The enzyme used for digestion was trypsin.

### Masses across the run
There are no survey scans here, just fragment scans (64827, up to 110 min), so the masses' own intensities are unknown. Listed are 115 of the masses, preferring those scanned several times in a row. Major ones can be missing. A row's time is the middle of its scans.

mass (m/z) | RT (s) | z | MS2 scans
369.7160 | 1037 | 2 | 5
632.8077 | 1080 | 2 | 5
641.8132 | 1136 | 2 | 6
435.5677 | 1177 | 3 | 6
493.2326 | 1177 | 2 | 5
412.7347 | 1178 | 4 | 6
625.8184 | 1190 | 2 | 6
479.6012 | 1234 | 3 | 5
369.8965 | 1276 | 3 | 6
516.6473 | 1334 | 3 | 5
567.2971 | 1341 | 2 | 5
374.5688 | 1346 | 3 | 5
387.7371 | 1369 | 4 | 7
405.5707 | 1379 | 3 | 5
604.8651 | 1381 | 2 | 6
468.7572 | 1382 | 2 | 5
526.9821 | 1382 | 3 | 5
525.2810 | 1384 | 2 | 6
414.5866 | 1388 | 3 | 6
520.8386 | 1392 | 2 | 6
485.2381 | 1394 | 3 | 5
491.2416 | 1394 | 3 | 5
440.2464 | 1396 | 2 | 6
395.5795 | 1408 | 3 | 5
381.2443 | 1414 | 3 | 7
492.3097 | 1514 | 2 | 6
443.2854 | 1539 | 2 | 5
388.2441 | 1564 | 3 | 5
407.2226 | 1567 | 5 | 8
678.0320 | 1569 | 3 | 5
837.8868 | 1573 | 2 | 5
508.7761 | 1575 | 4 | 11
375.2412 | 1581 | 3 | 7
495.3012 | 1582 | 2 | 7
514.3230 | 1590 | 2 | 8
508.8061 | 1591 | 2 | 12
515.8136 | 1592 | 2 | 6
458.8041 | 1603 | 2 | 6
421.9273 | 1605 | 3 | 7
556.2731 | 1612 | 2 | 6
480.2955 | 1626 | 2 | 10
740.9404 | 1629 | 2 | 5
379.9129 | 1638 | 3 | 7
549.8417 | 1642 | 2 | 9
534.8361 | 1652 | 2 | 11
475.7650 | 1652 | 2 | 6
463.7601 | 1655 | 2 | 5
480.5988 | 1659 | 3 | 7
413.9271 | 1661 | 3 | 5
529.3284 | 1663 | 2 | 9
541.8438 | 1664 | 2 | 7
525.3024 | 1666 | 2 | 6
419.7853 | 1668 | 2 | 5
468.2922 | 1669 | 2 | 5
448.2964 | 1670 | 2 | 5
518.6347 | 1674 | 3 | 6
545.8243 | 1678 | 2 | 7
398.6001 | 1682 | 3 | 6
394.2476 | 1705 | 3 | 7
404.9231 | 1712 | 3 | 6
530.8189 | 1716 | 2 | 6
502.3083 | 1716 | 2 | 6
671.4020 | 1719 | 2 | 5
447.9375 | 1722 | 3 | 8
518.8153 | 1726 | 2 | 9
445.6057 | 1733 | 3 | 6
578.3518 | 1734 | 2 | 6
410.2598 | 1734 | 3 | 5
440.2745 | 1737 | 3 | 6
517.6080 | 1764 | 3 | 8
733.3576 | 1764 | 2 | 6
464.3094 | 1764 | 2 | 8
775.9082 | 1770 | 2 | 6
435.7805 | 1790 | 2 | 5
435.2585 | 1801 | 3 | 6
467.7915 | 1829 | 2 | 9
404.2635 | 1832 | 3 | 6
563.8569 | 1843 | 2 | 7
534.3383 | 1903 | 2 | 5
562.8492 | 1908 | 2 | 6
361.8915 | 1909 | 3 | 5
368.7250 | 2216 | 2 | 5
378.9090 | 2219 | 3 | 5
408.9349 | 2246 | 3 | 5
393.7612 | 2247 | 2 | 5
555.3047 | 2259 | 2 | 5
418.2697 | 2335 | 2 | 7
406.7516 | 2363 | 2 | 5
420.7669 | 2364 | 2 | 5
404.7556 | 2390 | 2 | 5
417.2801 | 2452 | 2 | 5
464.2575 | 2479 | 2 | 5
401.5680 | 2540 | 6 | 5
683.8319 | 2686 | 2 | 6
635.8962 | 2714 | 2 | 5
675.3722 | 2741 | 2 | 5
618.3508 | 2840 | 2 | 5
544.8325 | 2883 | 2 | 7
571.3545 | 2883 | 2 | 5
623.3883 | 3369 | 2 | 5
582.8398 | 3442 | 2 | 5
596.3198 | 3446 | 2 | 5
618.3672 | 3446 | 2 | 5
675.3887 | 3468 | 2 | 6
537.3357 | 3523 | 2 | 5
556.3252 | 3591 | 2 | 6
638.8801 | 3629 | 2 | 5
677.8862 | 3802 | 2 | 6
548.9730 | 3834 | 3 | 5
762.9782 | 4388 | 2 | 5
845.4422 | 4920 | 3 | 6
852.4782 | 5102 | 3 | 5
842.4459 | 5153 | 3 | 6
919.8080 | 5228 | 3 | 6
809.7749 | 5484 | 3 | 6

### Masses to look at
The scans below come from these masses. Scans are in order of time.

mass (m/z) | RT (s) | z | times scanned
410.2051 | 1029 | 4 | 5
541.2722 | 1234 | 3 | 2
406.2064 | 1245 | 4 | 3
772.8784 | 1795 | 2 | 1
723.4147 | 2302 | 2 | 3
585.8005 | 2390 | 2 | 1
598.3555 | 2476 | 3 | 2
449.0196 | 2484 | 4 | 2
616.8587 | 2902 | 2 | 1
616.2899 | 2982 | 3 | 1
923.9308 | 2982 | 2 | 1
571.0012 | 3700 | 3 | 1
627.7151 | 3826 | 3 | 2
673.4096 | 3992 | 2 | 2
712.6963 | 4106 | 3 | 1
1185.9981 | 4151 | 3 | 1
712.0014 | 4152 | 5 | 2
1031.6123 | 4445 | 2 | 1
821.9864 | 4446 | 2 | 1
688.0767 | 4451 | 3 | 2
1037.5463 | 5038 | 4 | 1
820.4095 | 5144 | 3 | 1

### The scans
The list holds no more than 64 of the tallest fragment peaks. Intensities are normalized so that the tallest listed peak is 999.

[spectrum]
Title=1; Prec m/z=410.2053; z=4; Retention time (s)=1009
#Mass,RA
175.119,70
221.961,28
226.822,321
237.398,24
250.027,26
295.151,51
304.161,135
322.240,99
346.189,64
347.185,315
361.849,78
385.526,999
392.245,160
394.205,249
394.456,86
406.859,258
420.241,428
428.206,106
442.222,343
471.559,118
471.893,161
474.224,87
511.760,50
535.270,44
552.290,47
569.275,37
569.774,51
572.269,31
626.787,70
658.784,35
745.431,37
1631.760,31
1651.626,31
Fragment matches:
- y1 +R, 175.119
- y2 +E, 304.161
- y7^2, 474.224
- y9^3 +DR, 406.859
- b1 +(+304.21)-D, 420.241
- b2 +D, 535.270
- b3^2 +R, 346.189
- y7-CH4SO^2, 442.222
- a1, 392.245
- prec-CH4SO^4, 394.205
- prec-CH4SO^4+i, 394.456
Proposed sequence: (+304.21)-DDRPM(+15.99)NREER
Match probability: 99%

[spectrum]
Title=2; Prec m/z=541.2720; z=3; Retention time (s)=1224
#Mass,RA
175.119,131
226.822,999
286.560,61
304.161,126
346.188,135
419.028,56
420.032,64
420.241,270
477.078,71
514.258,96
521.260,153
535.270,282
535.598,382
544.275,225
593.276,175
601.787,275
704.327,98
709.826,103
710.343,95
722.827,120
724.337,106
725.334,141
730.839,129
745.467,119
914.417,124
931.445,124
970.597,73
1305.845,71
Relative to scan 1, this peptide measures about 16.00 Da lighter. The peaks in common include that scan's b1, b2, b3^2, y1 and y2.
Fragment matches:
- y1 +R, 175.119
- y2 +E, 304.161
- y7, 931.445
- y8^2 +R, 544.275
- y9^2 +D, 601.787
- b1 +(+304.21)-D, 420.241
- b2 +D, 535.270
- b3^2 +R, 346.188
- y7-NH3, 914.417
- y9-NH3^2, 593.276
- prec-NH3^3, 535.598
Proposed sequence: (+304.21)-DDRPMNREER
Match probability: 99%

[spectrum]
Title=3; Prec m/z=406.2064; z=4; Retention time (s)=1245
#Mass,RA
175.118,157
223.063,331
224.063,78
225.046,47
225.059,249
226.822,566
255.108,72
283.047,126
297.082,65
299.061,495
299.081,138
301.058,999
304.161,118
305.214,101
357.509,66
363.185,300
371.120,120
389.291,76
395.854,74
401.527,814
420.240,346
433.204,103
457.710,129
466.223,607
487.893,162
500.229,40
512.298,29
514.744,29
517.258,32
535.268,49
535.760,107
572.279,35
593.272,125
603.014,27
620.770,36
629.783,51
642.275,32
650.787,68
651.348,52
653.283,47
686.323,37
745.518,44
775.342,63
Same neutral mass as scan 2, at another charge and at about the same time. The peaks in common include scan 2's b1, b2, y1 and y2.
Fragment matches:
- y1 +R, 175.118
- y2 +E, 304.161
- y3 +E, 433.204
- y7^2, 466.223
- y8^3 +R, 363.185
- y9^3 +D, 401.527
- b1 +(+304.21)-D, 420.240
- b2 +D, 535.268
- b6^2, 517.258
- y4-NH3, 572.279
- y5-NH3, 686.323
- y7-NH3^2, 457.710
- y8-NH3^2, 535.760
- y9-NH3^2, 593.272
- internal-DRPM, 500.229
- tag ion, 305.214
Proposed sequence: (+304.21)-DDRPMNREER
Match probability: 99%

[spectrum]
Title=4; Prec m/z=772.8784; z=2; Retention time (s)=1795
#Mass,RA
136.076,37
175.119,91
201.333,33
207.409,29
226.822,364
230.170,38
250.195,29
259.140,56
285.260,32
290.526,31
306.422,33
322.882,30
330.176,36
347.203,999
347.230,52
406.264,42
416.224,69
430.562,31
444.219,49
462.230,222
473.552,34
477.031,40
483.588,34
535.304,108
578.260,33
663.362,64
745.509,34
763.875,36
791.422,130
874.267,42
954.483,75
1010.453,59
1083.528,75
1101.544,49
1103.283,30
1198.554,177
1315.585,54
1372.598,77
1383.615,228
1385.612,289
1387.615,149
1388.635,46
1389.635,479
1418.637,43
Fragment matches:
- y1 +R, 175.119
- y3 +AT, 347.203
- y4 +N(+0.98), 462.230
- y8, 1010.453
- b1 +(+304.21)-T, 406.264
- b2 +E, 535.304
- b3 +Q, 663.362
- b4 +Q, 791.422
- b5 +Y, 954.483
- b6 +E, 1083.528
- b7 +N(+0.98), 1198.554
- y2-NH3, 259.140
- y3-NH3, 330.176
- y4-H2O, 444.219
- prec-H2O^2, 763.875
- imm(Y), 136.076
Proposed sequence: (+304.21)-TEQQYEN(+0.98)ATR
Match probability: 99%

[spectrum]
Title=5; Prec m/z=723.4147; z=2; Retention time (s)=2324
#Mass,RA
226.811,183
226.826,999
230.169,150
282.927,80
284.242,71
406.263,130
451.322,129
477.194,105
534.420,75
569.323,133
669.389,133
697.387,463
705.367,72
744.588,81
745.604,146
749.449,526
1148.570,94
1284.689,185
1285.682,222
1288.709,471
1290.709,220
Fragment matches: none
Proposed sequence: not identified

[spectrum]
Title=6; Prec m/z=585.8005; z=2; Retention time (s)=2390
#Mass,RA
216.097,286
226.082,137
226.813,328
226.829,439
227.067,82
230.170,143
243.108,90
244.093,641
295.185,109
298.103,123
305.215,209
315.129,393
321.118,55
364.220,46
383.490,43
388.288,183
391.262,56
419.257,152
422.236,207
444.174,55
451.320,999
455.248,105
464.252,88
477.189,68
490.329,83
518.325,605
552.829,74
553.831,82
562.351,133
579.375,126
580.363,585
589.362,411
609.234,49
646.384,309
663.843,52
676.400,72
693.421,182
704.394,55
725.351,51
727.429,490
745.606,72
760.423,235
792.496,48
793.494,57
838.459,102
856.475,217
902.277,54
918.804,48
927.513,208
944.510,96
Fragment matches:
- y1 +K(+304.21), 451.320
- y2 +E, 580.363
- y3 +F, 727.429
- y4 +E, 856.475
- y5 +A, 927.513
- y5^2, 464.252
- b2 +NE, 244.093
- b3 +A, 315.129
- b4 +E, 444.174
- y2-H2O, 562.351
- y4-H2O, 838.459
- y5-H2O^2, 455.248
- b2-H2O, 226.082
- b2-NH3, 227.067
- b3-NH3, 298.103
- a2, 216.097
- tag ion, 305.215
Proposed sequence: NEAEFEK(+304.21)
Match probability: 99%

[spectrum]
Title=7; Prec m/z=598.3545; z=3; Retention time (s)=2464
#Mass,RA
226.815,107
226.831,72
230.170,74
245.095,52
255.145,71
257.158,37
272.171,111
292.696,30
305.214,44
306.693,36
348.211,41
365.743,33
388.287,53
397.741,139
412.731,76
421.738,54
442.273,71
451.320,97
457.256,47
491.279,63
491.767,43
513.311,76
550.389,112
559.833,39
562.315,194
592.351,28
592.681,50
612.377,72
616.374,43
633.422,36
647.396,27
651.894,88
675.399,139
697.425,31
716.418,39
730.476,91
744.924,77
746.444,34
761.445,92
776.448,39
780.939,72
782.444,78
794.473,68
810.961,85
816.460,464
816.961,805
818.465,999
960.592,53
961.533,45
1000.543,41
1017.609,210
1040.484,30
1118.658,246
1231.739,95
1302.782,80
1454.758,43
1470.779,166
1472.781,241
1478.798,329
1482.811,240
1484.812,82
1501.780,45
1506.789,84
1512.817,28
Fragment matches:
- y2 +PR, 272.171
- y6, 960.592
- y7 +G, 1017.609
- y8 +T, 1118.658
- y8^2, 559.833
- y9 +L, 1231.739
- y9^2, 616.374
- y10 +A, 1302.782
- y10^2, 651.894
- y11^2 +E, 716.418
- b2 +(+304.21)-GE, 491.279
- b3 +A, 562.315
- b4 +L, 675.399
- b5 +T, 776.448
- b8 +GGA, 961.533
- b10^2 +QK(+304.21), 761.445
- y2-NH3, 255.145
- prec-H2O^3, 592.351
- prec-NH3^3, 592.681
- tag ion, 305.214
Proposed sequence: (+304.21)-GEALTGGAQK(+304.21)PR
Match probability: 99%
Probable second peptide in the scan: (+304.21)-HAVTEASPM(+15.99)VK(+304.21) (3+, m/z 598.67): y1 451.320, b2 513.311, y2 550.389, b3 612.377, y3 697.425, y4 794.473, b7 1000.543

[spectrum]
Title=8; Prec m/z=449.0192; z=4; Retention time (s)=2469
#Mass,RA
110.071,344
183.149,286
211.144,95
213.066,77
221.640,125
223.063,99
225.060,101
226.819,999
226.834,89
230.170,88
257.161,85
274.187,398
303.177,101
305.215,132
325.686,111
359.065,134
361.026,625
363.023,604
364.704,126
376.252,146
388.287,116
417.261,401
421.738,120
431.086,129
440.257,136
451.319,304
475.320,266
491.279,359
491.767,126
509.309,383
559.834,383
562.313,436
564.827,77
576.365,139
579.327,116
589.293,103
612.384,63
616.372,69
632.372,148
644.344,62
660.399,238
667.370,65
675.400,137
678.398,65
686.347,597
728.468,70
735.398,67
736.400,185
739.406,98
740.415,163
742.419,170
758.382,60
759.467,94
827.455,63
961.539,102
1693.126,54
Same neutral mass as scan 7, at another charge and at about the same time. The peaks in common include scan 7's b2, b3, b4, y8^2 and y9^2.
Fragment matches:
- y7^2, 509.309
- y8^2 +T, 559.834
- y9^2 +L, 616.372
- b2 +(+304.21)-GE, 491.279
- b3 +A, 562.313
- b4 +L, 675.400
- tag ion, 305.215
Proposed sequence: (+304.21)-GEALTGGAQK(+304.21)PR
Match probability: 90%

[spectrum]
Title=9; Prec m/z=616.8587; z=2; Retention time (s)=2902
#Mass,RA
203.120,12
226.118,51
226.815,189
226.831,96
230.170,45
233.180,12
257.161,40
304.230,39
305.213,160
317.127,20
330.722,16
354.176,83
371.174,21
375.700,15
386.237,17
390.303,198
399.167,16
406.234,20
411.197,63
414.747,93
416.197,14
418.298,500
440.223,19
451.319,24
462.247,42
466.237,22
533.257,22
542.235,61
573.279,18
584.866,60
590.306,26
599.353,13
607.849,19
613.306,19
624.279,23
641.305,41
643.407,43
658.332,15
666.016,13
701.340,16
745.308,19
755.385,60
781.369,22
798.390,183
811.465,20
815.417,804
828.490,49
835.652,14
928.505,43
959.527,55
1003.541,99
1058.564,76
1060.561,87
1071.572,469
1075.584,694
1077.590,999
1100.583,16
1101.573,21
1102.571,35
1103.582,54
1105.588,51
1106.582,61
Fragment matches:
- y4, 462.247
- y5 +Q, 590.306
- y7 +PQ, 815.417
- b1 +(+304.21)-I, 418.298
- b3 +PQ, 643.407
- b5 +QG, 828.490
- b6 +M, 959.527
- y2-NH3, 257.161
- y5-NH3, 573.279
- y6-NH3, 701.340
- y7-NH3, 798.390
- b5-NH3, 811.465
- a1, 390.303
- prec-H2O^2, 607.849
- internal-QGM, 317.127
- internal-PQQ, 354.176
- internal-PQQG, 411.197
- internal-QGMV, 416.197
- internal-PQQGM, 542.235
- internal-PQQGMV, 641.305
- tag ion, 305.213
Proposed sequence: (+304.21)-IPQQGMVR
Match probability: 98%

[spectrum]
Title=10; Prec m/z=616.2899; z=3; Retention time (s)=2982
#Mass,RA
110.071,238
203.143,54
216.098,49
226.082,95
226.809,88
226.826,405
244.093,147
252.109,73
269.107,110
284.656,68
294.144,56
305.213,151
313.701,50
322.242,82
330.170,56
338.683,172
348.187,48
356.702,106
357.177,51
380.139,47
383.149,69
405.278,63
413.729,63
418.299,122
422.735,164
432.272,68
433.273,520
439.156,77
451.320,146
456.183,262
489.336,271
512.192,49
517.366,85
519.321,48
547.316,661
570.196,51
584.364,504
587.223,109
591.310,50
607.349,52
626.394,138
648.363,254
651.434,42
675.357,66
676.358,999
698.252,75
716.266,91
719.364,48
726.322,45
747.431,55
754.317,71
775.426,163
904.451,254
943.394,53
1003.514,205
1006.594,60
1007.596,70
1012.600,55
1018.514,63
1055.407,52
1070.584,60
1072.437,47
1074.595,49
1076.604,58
Fragment matches:
- y4, 456.183
- y5 +M, 587.223
- y6 +E, 716.266
- y8 +NL, 943.394
- y9 +E, 1072.437
- b1 +(+304.21)-Q, 433.273
- b2 +N, 547.316
- b3 +E, 676.358
- b4 +V, 775.426
- b6 +EN, 1018.514
- y4-NH3, 439.156
- y5-NH3, 570.196
- y6-H2O, 698.252
- y9-NH3, 1055.407
- a1, 405.278
- a2, 519.321
- a3, 648.363
- a4, 747.431
- internal-NE-CO, 216.098
- internal-NE-H2O, 226.082
- internal-NE, 244.093
- internal-HN, 252.109
- internal-MH, 269.107
- internal-ENL, 357.177
- internal-MHN, 383.149
- internal-EMHN, 512.192
- imm(H), 110.071
- tag ion, 305.213
Proposed sequence: (+304.21)-QNEVENLEMHNEG
Match probability: 99%

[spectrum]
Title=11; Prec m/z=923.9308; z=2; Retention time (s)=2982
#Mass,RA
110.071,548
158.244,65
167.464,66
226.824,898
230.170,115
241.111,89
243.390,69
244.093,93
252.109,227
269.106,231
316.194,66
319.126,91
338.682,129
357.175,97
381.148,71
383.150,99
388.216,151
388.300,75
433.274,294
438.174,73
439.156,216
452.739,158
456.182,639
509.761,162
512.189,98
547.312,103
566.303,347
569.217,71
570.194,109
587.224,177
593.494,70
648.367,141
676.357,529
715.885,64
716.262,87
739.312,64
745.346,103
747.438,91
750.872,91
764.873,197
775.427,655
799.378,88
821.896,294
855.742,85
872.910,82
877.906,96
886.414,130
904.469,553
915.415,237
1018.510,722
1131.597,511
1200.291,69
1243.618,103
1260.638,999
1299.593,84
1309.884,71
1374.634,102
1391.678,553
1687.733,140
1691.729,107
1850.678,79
The same neutral mass as scan 10, at another charge and at about the same time. The peaks in common include that scan's b1, b2, b3, b4, b6, y4, y5 and y6.
Fragment matches:
- y3 +NEG, 319.126
- y4 +H, 456.182
- y5 +M, 587.224
- y6 +E, 716.262
- b1 +(+304.21)-Q, 433.274
- b2 +N, 547.312
- b3 +E, 676.357
- b4 +V, 775.427
- b5 +E, 904.469
- b6 +N, 1018.510
- b7 +L, 1131.597
- b8 +E, 1260.638
- b9 +M, 1391.678
- b10^2 +H, 764.873
- b11^2 +N, 821.896
- b12^2 +E, 886.414
- y4-H2O, 438.174
- y4-NH3, 439.156
- y5-H2O, 569.217
- y5-NH3, 570.194
- b8-NH3, 1243.618
- b12-NH3^2, 877.906
- a3, 648.367
- prec-NH3^2, 915.415
- internal-MH-CO, 241.111
- internal-NE, 244.093
- internal-HN, 252.109
- internal-MH, 269.106
- internal-ENL, 357.175
- internal-HNE, 381.148
- internal-MHN, 383.150
- internal-EMHN, 512.189
- imm(H), 110.071
Proposed sequence: (+304.21)-QNEVENLEMHNEG
Match probability: 99%

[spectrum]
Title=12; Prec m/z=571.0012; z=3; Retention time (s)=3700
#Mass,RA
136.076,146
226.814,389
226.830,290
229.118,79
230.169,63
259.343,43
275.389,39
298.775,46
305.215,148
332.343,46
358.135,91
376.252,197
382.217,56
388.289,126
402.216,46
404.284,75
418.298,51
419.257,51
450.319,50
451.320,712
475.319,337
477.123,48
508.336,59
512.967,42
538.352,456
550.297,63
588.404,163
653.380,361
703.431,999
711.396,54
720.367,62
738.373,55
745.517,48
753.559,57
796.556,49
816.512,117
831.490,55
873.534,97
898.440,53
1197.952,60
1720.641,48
Fragment matches:
- y1 +K(+304.21), 451.320
- y2 +S, 538.352
- y3 +D, 653.380
- b1 +(+304.21)-A, 376.252
- b2 +V, 475.319
- b3 +I, 588.404
- b4 +D, 703.431
- b5 +I, 816.512
- b6 +G, 873.534
- y4-H2O^2, 382.217
- internal-ID, 229.118
- internal-GGQD, 358.135
- tag ion, 305.215
Proposed sequence: (+304.21)-AVIDIGGQDSK(+304.21)
Match probability: 99%

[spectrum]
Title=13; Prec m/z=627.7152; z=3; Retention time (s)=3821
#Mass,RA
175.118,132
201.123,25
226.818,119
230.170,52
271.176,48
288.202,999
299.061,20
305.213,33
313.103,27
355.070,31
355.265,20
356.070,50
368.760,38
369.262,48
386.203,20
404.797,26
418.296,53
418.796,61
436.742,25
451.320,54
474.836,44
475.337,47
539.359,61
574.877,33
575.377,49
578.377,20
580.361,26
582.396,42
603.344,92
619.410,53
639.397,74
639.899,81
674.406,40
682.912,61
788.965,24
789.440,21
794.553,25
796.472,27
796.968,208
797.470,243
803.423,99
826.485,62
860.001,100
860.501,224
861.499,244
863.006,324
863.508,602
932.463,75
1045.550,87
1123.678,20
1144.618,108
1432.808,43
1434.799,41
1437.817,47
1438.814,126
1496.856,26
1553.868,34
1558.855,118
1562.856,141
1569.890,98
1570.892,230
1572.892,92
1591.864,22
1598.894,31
Fragment matches:
- y1 +R, 175.118
- y2 +L, 288.202
- y5 +SLD, 603.344
- y7 +AE, 803.423
- y8 +E, 932.463
- y9 +I, 1045.550
- y10 +V, 1144.618
- b1^2 +(+304.21)-K(+304.21), 369.262
- b2^2 +V, 418.796
- b3^2 +I, 475.337
- b5^2 +EA, 575.377
- b6^2 +E, 639.899
- b9^2 +SLD, 797.470
- y2-NH3, 271.176
- y3-NH3, 386.203
- b7-H2O^2, 674.406
- tag ion, 305.213
Proposed sequence: (+304.21)-K(+304.21)VIEAESLDLR
Match probability: 99%

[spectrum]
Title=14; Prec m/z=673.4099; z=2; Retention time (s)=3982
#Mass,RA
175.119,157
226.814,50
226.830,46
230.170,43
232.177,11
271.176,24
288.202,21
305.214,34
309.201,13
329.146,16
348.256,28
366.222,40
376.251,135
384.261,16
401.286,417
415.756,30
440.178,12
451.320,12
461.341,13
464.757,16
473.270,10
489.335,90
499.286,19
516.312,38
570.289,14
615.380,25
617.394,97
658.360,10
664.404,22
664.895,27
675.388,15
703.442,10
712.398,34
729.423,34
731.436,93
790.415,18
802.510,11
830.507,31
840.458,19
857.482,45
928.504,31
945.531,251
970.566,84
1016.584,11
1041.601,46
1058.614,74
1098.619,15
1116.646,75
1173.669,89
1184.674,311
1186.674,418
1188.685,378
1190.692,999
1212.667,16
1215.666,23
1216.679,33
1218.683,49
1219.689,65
Fragment matches:
- y1 +R, 175.119
- y2 +I, 288.202
- y3 +L, 401.286
- y4 +D, 516.312
- y5 +V, 615.380
- y6 +N, 729.423
- y7 +Q, 857.482
- y8 +L, 970.566
- b1 +(+304.21)-A, 376.251
- b2 +L, 489.335
- b3 +Q, 617.394
- b4 +N, 731.436
- b5 +V, 830.507
- b6 +D, 945.531
- b7 +L, 1058.614
- y2-NH3, 271.176
- y3-NH3, 384.261
- y4-NH3, 499.286
- y6-NH3, 712.398
- y7-NH3, 840.458
- b6-NH3, 928.504
- a1, 348.256
- a2, 461.341
- a4, 703.442
- a5, 802.510
- prec-H2O^2, 664.404
- prec-NH3^2, 664.895
- internal-NVD, 329.146
- tag ion, 305.214
Proposed sequence: (+304.21)-ALQNVDLIR
Match probability: 99%

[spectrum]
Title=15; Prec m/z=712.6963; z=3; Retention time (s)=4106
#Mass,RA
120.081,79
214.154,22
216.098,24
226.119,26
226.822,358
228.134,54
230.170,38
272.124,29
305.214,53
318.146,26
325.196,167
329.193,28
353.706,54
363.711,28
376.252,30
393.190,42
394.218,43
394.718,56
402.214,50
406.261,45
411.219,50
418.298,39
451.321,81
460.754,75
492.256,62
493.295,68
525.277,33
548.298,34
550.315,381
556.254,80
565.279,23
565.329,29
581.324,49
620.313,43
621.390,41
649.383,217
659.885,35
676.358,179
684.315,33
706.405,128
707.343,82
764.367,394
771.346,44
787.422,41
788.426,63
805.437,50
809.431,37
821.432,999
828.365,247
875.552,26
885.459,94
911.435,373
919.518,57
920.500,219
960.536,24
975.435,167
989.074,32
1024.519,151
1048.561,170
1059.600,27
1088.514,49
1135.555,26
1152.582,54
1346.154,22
Fragment matches:
- y3 +AM(+15.99)R, 393.190
- y4 +Y, 556.254
- y5 +Q, 684.315
- y6 +S, 771.346
- y7 +G, 828.365
- y8 +F, 975.435
- y9 +L, 1088.514
- b1 +(+304.21)-T, 406.261
- b2 +S, 493.295
- b3 +G, 550.315
- b4 +V, 649.383
- b5 +G, 706.405
- b6 +D, 821.432
- b7 +V, 920.500
- b8 +Q, 1048.561
- y3-CH4SO, 329.193
- y4-CH4SO, 492.256
- y5-CH4SO, 620.313
- y6-CH4SO, 707.343
- y7-CH4SO, 764.367
- y8-CH4SO, 911.435
- y9-CH4SO, 1024.519
- y10-CH4SO, 1152.582
- a4, 621.390
- internal-SQ, 216.098
- internal-VQ, 228.134
- internal-VGD, 272.124
- imm(F), 120.081
- tag ion, 305.214
Proposed sequence: (+304.21)-TSGVGDVQLFGSQYAM(+15.99)R
Match probability: 99%

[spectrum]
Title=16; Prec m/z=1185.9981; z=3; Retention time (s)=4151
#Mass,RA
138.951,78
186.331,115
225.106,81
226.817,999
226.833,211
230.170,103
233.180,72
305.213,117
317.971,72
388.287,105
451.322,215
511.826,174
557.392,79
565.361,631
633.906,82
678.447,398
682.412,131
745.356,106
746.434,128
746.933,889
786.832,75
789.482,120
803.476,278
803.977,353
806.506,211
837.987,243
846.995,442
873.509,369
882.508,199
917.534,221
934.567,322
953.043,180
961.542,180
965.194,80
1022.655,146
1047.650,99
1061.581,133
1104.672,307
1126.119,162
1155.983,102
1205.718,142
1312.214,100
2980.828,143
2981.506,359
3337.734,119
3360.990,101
Fragment matches:
- y1 +K(+304.21), 451.322
- y2 +N, 565.361
- y3 +I, 678.447
- y4 +Q, 806.506
- y5 +Q, 934.567
- y6 +I, 1047.650
- y7 +G, 1104.672
- y8 +T, 1205.718
- b4, 1022.655
- b4^2, 511.826
- b7^2 +LNN, 682.412
- b8^2 +E, 746.933
- b9^2 +I, 803.476
- b10^2 +S, 846.995
- b11^2 +A, 882.508
- b13^2 +AS, 961.542
- b15^2 +AE, 1061.581
- y4-NH3, 789.482
- y5-NH3, 917.534
- b10-H2O^2, 837.987
- b11-H2O^2, 873.509
- b13-NH3^2, 953.043
- tag ion, 305.213
- b9^2+i, 803.977
Proposed sequence: (+304.21)-K(+304.21)VADLNNEISAASAEQTTGIQQINK(+304.21)
Match probability: 99%

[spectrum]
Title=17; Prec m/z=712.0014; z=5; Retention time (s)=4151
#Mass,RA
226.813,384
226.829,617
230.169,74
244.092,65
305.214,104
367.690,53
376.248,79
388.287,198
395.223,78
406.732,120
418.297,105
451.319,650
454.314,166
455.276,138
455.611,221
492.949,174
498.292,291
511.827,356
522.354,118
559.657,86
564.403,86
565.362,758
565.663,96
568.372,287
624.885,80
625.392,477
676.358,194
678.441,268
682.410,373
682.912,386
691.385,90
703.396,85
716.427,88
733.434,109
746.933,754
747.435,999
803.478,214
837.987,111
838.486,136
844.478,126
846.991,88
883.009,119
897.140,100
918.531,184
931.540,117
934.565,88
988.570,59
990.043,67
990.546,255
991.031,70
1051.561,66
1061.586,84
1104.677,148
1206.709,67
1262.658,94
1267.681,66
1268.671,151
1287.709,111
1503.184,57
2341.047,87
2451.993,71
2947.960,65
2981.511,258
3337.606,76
Same neutral mass as scan 16, at another charge and at about the same time. Shared peaks include scan 16's b9^2, b10^2, b15^2, y1, y2, y3, y5 and y7.
Fragment matches:
- y1 +K(+304.21), 451.319
- y2 +N, 565.362
- y3 +I, 678.441
- y5 +QQ, 934.565
- y7 +GI, 1104.677
- y21^2, 1267.681
- b3^2 +(+304.21)-K(+304.21)VA, 454.314
- b4^2 +D, 511.827
- b5^2 +L, 568.372
- b6^2 +N, 625.392
- b7^2 +N, 682.410
- b8^2 +E, 746.933
- b9^2 +I, 803.478
- b10^2 +S, 846.991
- b15^2, 1061.586
- b10-H2O^2, 837.987
- b10-NH3^2, 838.486
- internal-NE, 244.092
- tag ion, 305.214
- b7^2+i, 682.912
- b8^2+i, 747.435
Proposed sequence: (+304.21)-K(+304.21)VADLNNEISAASAEQTTGIQQINK(+304.21)
Match probability: 99%

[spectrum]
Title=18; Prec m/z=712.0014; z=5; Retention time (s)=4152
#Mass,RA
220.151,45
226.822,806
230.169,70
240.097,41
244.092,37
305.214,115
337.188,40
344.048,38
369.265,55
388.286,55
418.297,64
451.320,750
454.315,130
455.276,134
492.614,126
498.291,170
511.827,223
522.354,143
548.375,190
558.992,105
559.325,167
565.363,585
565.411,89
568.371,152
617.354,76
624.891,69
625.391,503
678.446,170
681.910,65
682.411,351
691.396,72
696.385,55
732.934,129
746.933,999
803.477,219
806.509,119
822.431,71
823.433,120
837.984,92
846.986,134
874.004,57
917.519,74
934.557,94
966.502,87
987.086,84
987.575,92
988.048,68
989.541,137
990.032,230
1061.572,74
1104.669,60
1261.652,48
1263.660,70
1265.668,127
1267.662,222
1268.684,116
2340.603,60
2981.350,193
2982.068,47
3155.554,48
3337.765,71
The same precursor as scan 17 and at about the same time. Recurring here: scan 17's b9^2, b10^2, y1, y2, y3, y5, y7 and y21^2.
Fragment matches:
- y1 +K(+304.21), 451.320
- y2 +N, 565.363
- y3 +I, 678.446
- y4 +Q, 806.509
- y5 +Q, 934.557
- y7 +GI, 1104.669
- y21^2, 1267.662
- b1^2 +(+304.21)-K(+304.21), 369.265
- b3^2 +VA, 454.315
- b4^2 +D, 511.827
- b5^2 +L, 568.371
- b6^2 +N, 625.391
- b7^2 +N, 682.411
- b8^2 +E, 746.933
- b9^2 +I, 803.477
- b10^2 +S, 846.986
- b10-H2O^2, 837.984
- b11-NH3^2, 874.004
- internal-NE, 244.092
- tag ion, 305.214
Proposed sequence: (+304.21)-K(+304.21)VADLNNEISAASAEQTTGIQQINK(+304.21)
Match probability: 99%

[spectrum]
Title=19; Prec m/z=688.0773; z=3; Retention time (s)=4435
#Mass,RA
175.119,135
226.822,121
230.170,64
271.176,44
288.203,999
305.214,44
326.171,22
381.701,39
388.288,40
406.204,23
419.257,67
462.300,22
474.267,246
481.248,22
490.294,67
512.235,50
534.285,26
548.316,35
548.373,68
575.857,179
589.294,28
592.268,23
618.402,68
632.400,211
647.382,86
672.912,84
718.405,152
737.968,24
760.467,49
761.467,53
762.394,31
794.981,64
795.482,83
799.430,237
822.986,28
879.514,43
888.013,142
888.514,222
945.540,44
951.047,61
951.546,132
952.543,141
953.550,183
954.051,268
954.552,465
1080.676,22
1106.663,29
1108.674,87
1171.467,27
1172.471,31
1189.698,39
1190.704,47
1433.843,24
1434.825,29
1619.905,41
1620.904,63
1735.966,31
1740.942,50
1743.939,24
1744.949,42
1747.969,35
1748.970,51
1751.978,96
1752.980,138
Fragment matches:
- y1 +R, 175.119
- y2 +L, 288.203
- y4 +AD, 474.267
- y5 +D, 589.294
- y7 +PL, 799.430
- y9^2 +K(+304.21)I, 672.912
- b1 +(+304.21)-N, 419.257
- b2 +A, 490.294
- b4 +LD, 718.405
- b5^2 +K(+304.21), 575.857
- b6^2 +I, 632.400
- b9^2 +PLD, 794.981
- b11^2 +AD, 888.013
- y2-NH3, 271.176
- a2, 462.300
- internal-PLD, 326.171
- internal-PLDAD, 512.235
- tag ion, 305.214
- b9^2+i, 795.482
- b11^2+i, 888.514
Proposed sequence: (+304.21)-NALDK(+304.21)IPLDADLR
Match probability: 99%

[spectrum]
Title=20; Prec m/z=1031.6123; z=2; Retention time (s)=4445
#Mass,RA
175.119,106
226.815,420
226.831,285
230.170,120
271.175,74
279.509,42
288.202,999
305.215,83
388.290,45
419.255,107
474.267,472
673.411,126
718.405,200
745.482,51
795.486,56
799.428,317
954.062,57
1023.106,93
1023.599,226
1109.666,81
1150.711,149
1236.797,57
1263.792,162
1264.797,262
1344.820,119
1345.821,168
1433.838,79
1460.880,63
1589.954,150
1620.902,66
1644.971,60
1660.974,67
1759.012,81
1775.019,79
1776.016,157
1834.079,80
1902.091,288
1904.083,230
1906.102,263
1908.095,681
Same neutral mass as scan 19, at another charge and at about the same time. Recurring here: scan 19's b1, b4, y1, y2, y4 and y7.
Fragment matches:
- y1 +R, 175.119
- y2 +L, 288.202
- y4 +AD, 474.267
- y7 +PLD, 799.428
- y9 +K(+304.21)I, 1344.820
- b1 +(+304.21)-N, 419.255
- b4 +ALD, 718.405
- b5 +K(+304.21), 1150.711
- b6 +I, 1263.792
- b11, 1775.019
- y2-NH3, 271.175
- prec-NH3^2, 1023.106
- tag ion, 305.215
- prec-NH3^2+i, 1023.599
- y9+i, 1345.821
- b11+i, 1776.016
Proposed sequence: (+304.21)-NALDK(+304.21)IPLDADLR
Match probability: 99%

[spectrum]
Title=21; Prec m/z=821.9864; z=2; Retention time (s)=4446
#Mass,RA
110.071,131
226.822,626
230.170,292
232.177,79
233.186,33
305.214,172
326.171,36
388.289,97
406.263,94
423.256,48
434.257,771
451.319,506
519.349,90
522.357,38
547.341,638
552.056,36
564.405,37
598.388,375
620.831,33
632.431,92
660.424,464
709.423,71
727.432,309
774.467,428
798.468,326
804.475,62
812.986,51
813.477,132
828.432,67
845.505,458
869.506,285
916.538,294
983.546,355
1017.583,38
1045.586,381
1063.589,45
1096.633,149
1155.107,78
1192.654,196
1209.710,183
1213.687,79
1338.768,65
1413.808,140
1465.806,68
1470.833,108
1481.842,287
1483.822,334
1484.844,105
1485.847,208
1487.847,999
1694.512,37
Fragment matches:
- y1 +K(+304.21), 451.319
- y2 +F, 598.388
- y3 +E, 727.432
- y4 +A, 798.468
- y5 +A, 869.506
- y6 +N, 983.546
- y7 +I, 1096.633
- y8 +L, 1209.710
- b1 +(+304.21)-E, 434.257
- b2 +L, 547.341
- b3 +I, 660.424
- b4 +N, 774.467
- b5 +A, 845.505
- b6 +A, 916.538
- b7 +E, 1045.586
- b8 +F, 1192.654
- y3-H2O, 709.423
- a1, 406.263
- a2, 519.349
- a3, 632.431
- a7, 1017.583
- prec-H2O^2, 812.986
- prec-NH3^2, 813.477
- tag ion, 305.214
Proposed sequence: (+304.21)-ELINAAEFK(+304.21)
Match probability: 99%

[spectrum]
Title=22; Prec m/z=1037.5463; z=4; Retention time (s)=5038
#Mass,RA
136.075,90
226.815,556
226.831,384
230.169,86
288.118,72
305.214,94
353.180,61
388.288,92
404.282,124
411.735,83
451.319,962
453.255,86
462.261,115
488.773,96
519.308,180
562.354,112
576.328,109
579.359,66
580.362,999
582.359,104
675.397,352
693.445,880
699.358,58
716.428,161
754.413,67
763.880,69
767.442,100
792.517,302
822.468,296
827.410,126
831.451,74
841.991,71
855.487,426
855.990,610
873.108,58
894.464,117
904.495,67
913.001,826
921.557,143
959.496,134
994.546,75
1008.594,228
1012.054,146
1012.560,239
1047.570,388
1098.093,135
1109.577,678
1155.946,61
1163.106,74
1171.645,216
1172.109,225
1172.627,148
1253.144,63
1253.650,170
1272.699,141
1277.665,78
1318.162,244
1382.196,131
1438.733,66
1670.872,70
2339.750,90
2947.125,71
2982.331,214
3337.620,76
Fragment matches:
- y1 +K(+304.21), 451.319
- y2 +E, 580.362
- y3 +L, 693.445
- y4 +V, 792.517
- y5 +E, 921.557
- y6 +S, 1008.594
- y7 +Y, 1171.645
- y8 +T, 1272.699
- b1 +(+304.21)-V, 404.282
- b2 +D, 519.308
- b3 +G, 576.328
- b4 +V, 675.397
- b5 +F, 822.468
- b7 +TA, 994.546
- b8 +D, 1109.577
- b10 +PA, 1277.665
- b11^2 +K(+304.21), 855.487
- b12^2 +D, 913.001
- b14^2 +PT, 1012.054
- b15^2 +A, 1047.570
- b16^2 +T, 1098.093
- b18^2 +M(+15.99)Y, 1253.144
- y2-H2O, 562.354
- y12-H2O^2, 894.464
- b12-NH3^2, 904.495
- b17-NH3^2, 1163.106
- b25-H2O, 3337.620
- internal-TAD, 288.118
- internal-DPAK(+304.21), 716.428
- imm(Y), 136.075
- tag ion, 305.214
- b11^2+i, 855.990
- b14^2+i, 1012.560
- b18^2+i, 1253.650
Proposed sequence: (+304.21)-VDGVFTADPAK(+304.21)DPTATM(+15.99)YEQLTYSEVLEK(+304.21)
Match probability: 99%

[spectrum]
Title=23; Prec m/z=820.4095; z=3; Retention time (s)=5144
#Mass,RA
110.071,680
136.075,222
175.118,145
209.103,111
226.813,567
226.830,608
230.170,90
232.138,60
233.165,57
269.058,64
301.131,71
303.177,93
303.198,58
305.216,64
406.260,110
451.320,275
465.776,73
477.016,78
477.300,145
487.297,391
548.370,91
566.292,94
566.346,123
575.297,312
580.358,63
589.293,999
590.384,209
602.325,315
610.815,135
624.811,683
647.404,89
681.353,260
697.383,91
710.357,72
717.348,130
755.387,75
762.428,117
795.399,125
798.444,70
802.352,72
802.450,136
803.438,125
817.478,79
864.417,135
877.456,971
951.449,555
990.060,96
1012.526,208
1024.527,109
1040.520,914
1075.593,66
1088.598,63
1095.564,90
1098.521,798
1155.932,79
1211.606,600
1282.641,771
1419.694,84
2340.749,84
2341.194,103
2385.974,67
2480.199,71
Fragment matches:
- y1 +R, 175.118
- y2 +G, 232.138
- y3 +A, 303.177
- y5 +AL, 487.297
- y6 +D, 602.325
- y7 +D, 717.348
- y8 +F, 864.417
- y9 +S, 951.449
- y10 +F, 1098.521
- y11 +L, 1211.606
- y12 +A, 1282.641
- y13 +H, 1419.694
- y13^2, 710.357
- b1 +(+304.21)-T, 406.260
- b2 +A, 477.300
- b3 +L, 590.384
- b4 +G, 647.404
- b5 +N(+0.98), 762.428
- b6 +D, 877.456
- b7 +Y, 1040.520
- b8^2 +H, 589.293
- b9^2 +A, 624.811
- b10^2 +L, 681.353
- a7, 1012.526
- internal-HA, 209.103
- internal-YH, 301.131
- imm(H), 110.071
- imm(Y), 136.075
- tag ion, 305.216
Proposed sequence: (+304.21)-TALGN(+0.98)DYHALFSFDDALAGR
Match probability: 99%

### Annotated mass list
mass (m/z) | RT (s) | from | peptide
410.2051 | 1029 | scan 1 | (+304.21)-DDRPM(+15.99)NREER
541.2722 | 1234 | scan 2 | (+304.21)-DDRPMNREER
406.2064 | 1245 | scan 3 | (+304.21)-DDRPMNREER
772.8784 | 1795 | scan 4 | (+304.21)-TEQQYEN(+0.98)ATR
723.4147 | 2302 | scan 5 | unassigned
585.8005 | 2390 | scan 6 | NEAEFEK(+304.21)
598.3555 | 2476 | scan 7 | (+304.21)-GEALTGGAQK(+304.21)PR
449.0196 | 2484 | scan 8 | (+304.21)-GEALTGGAQK(+304.21)PR
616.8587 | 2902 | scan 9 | (+304.21)-IPQQGMVR
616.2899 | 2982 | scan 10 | (+304.21)-QNEVENLEMHNEG
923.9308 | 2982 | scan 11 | (+304.21)-QNEVENLEMHNEG
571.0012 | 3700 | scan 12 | (+304.21)-AVIDIGGQDSK(+304.21)
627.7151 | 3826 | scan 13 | (+304.21)-K(+304.21)VIEAESLDLR
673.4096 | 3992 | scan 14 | (+304.21)-ALQNVDLIR
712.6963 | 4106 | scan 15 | (+304.21)-TSGVGDVQLFGSQYAM(+15.99)R
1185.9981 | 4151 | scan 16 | (+304.21)-K(+304.21)VADLNNEISAASAEQTTGIQQINK(+304.21)
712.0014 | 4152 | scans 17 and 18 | (+304.21)-K(+304.21)VADLNNEISAASAEQTTGIQQINK(+304.21)
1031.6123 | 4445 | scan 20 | (+304.21)-NALDK(+304.21)IPLDADLR
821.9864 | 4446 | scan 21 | (+304.21)-ELINAAEFK(+304.21)
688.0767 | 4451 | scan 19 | (+304.21)-NALDK(+304.21)IPLDADLR
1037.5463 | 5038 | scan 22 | (+304.21)-VDGVFTADPAK(+304.21)DPTATM(+15.99)YEQLTYSEVLEK(+304.21)
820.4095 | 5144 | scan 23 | (+304.21)-TALGN(+0.98)DYHALFSFDDALAGR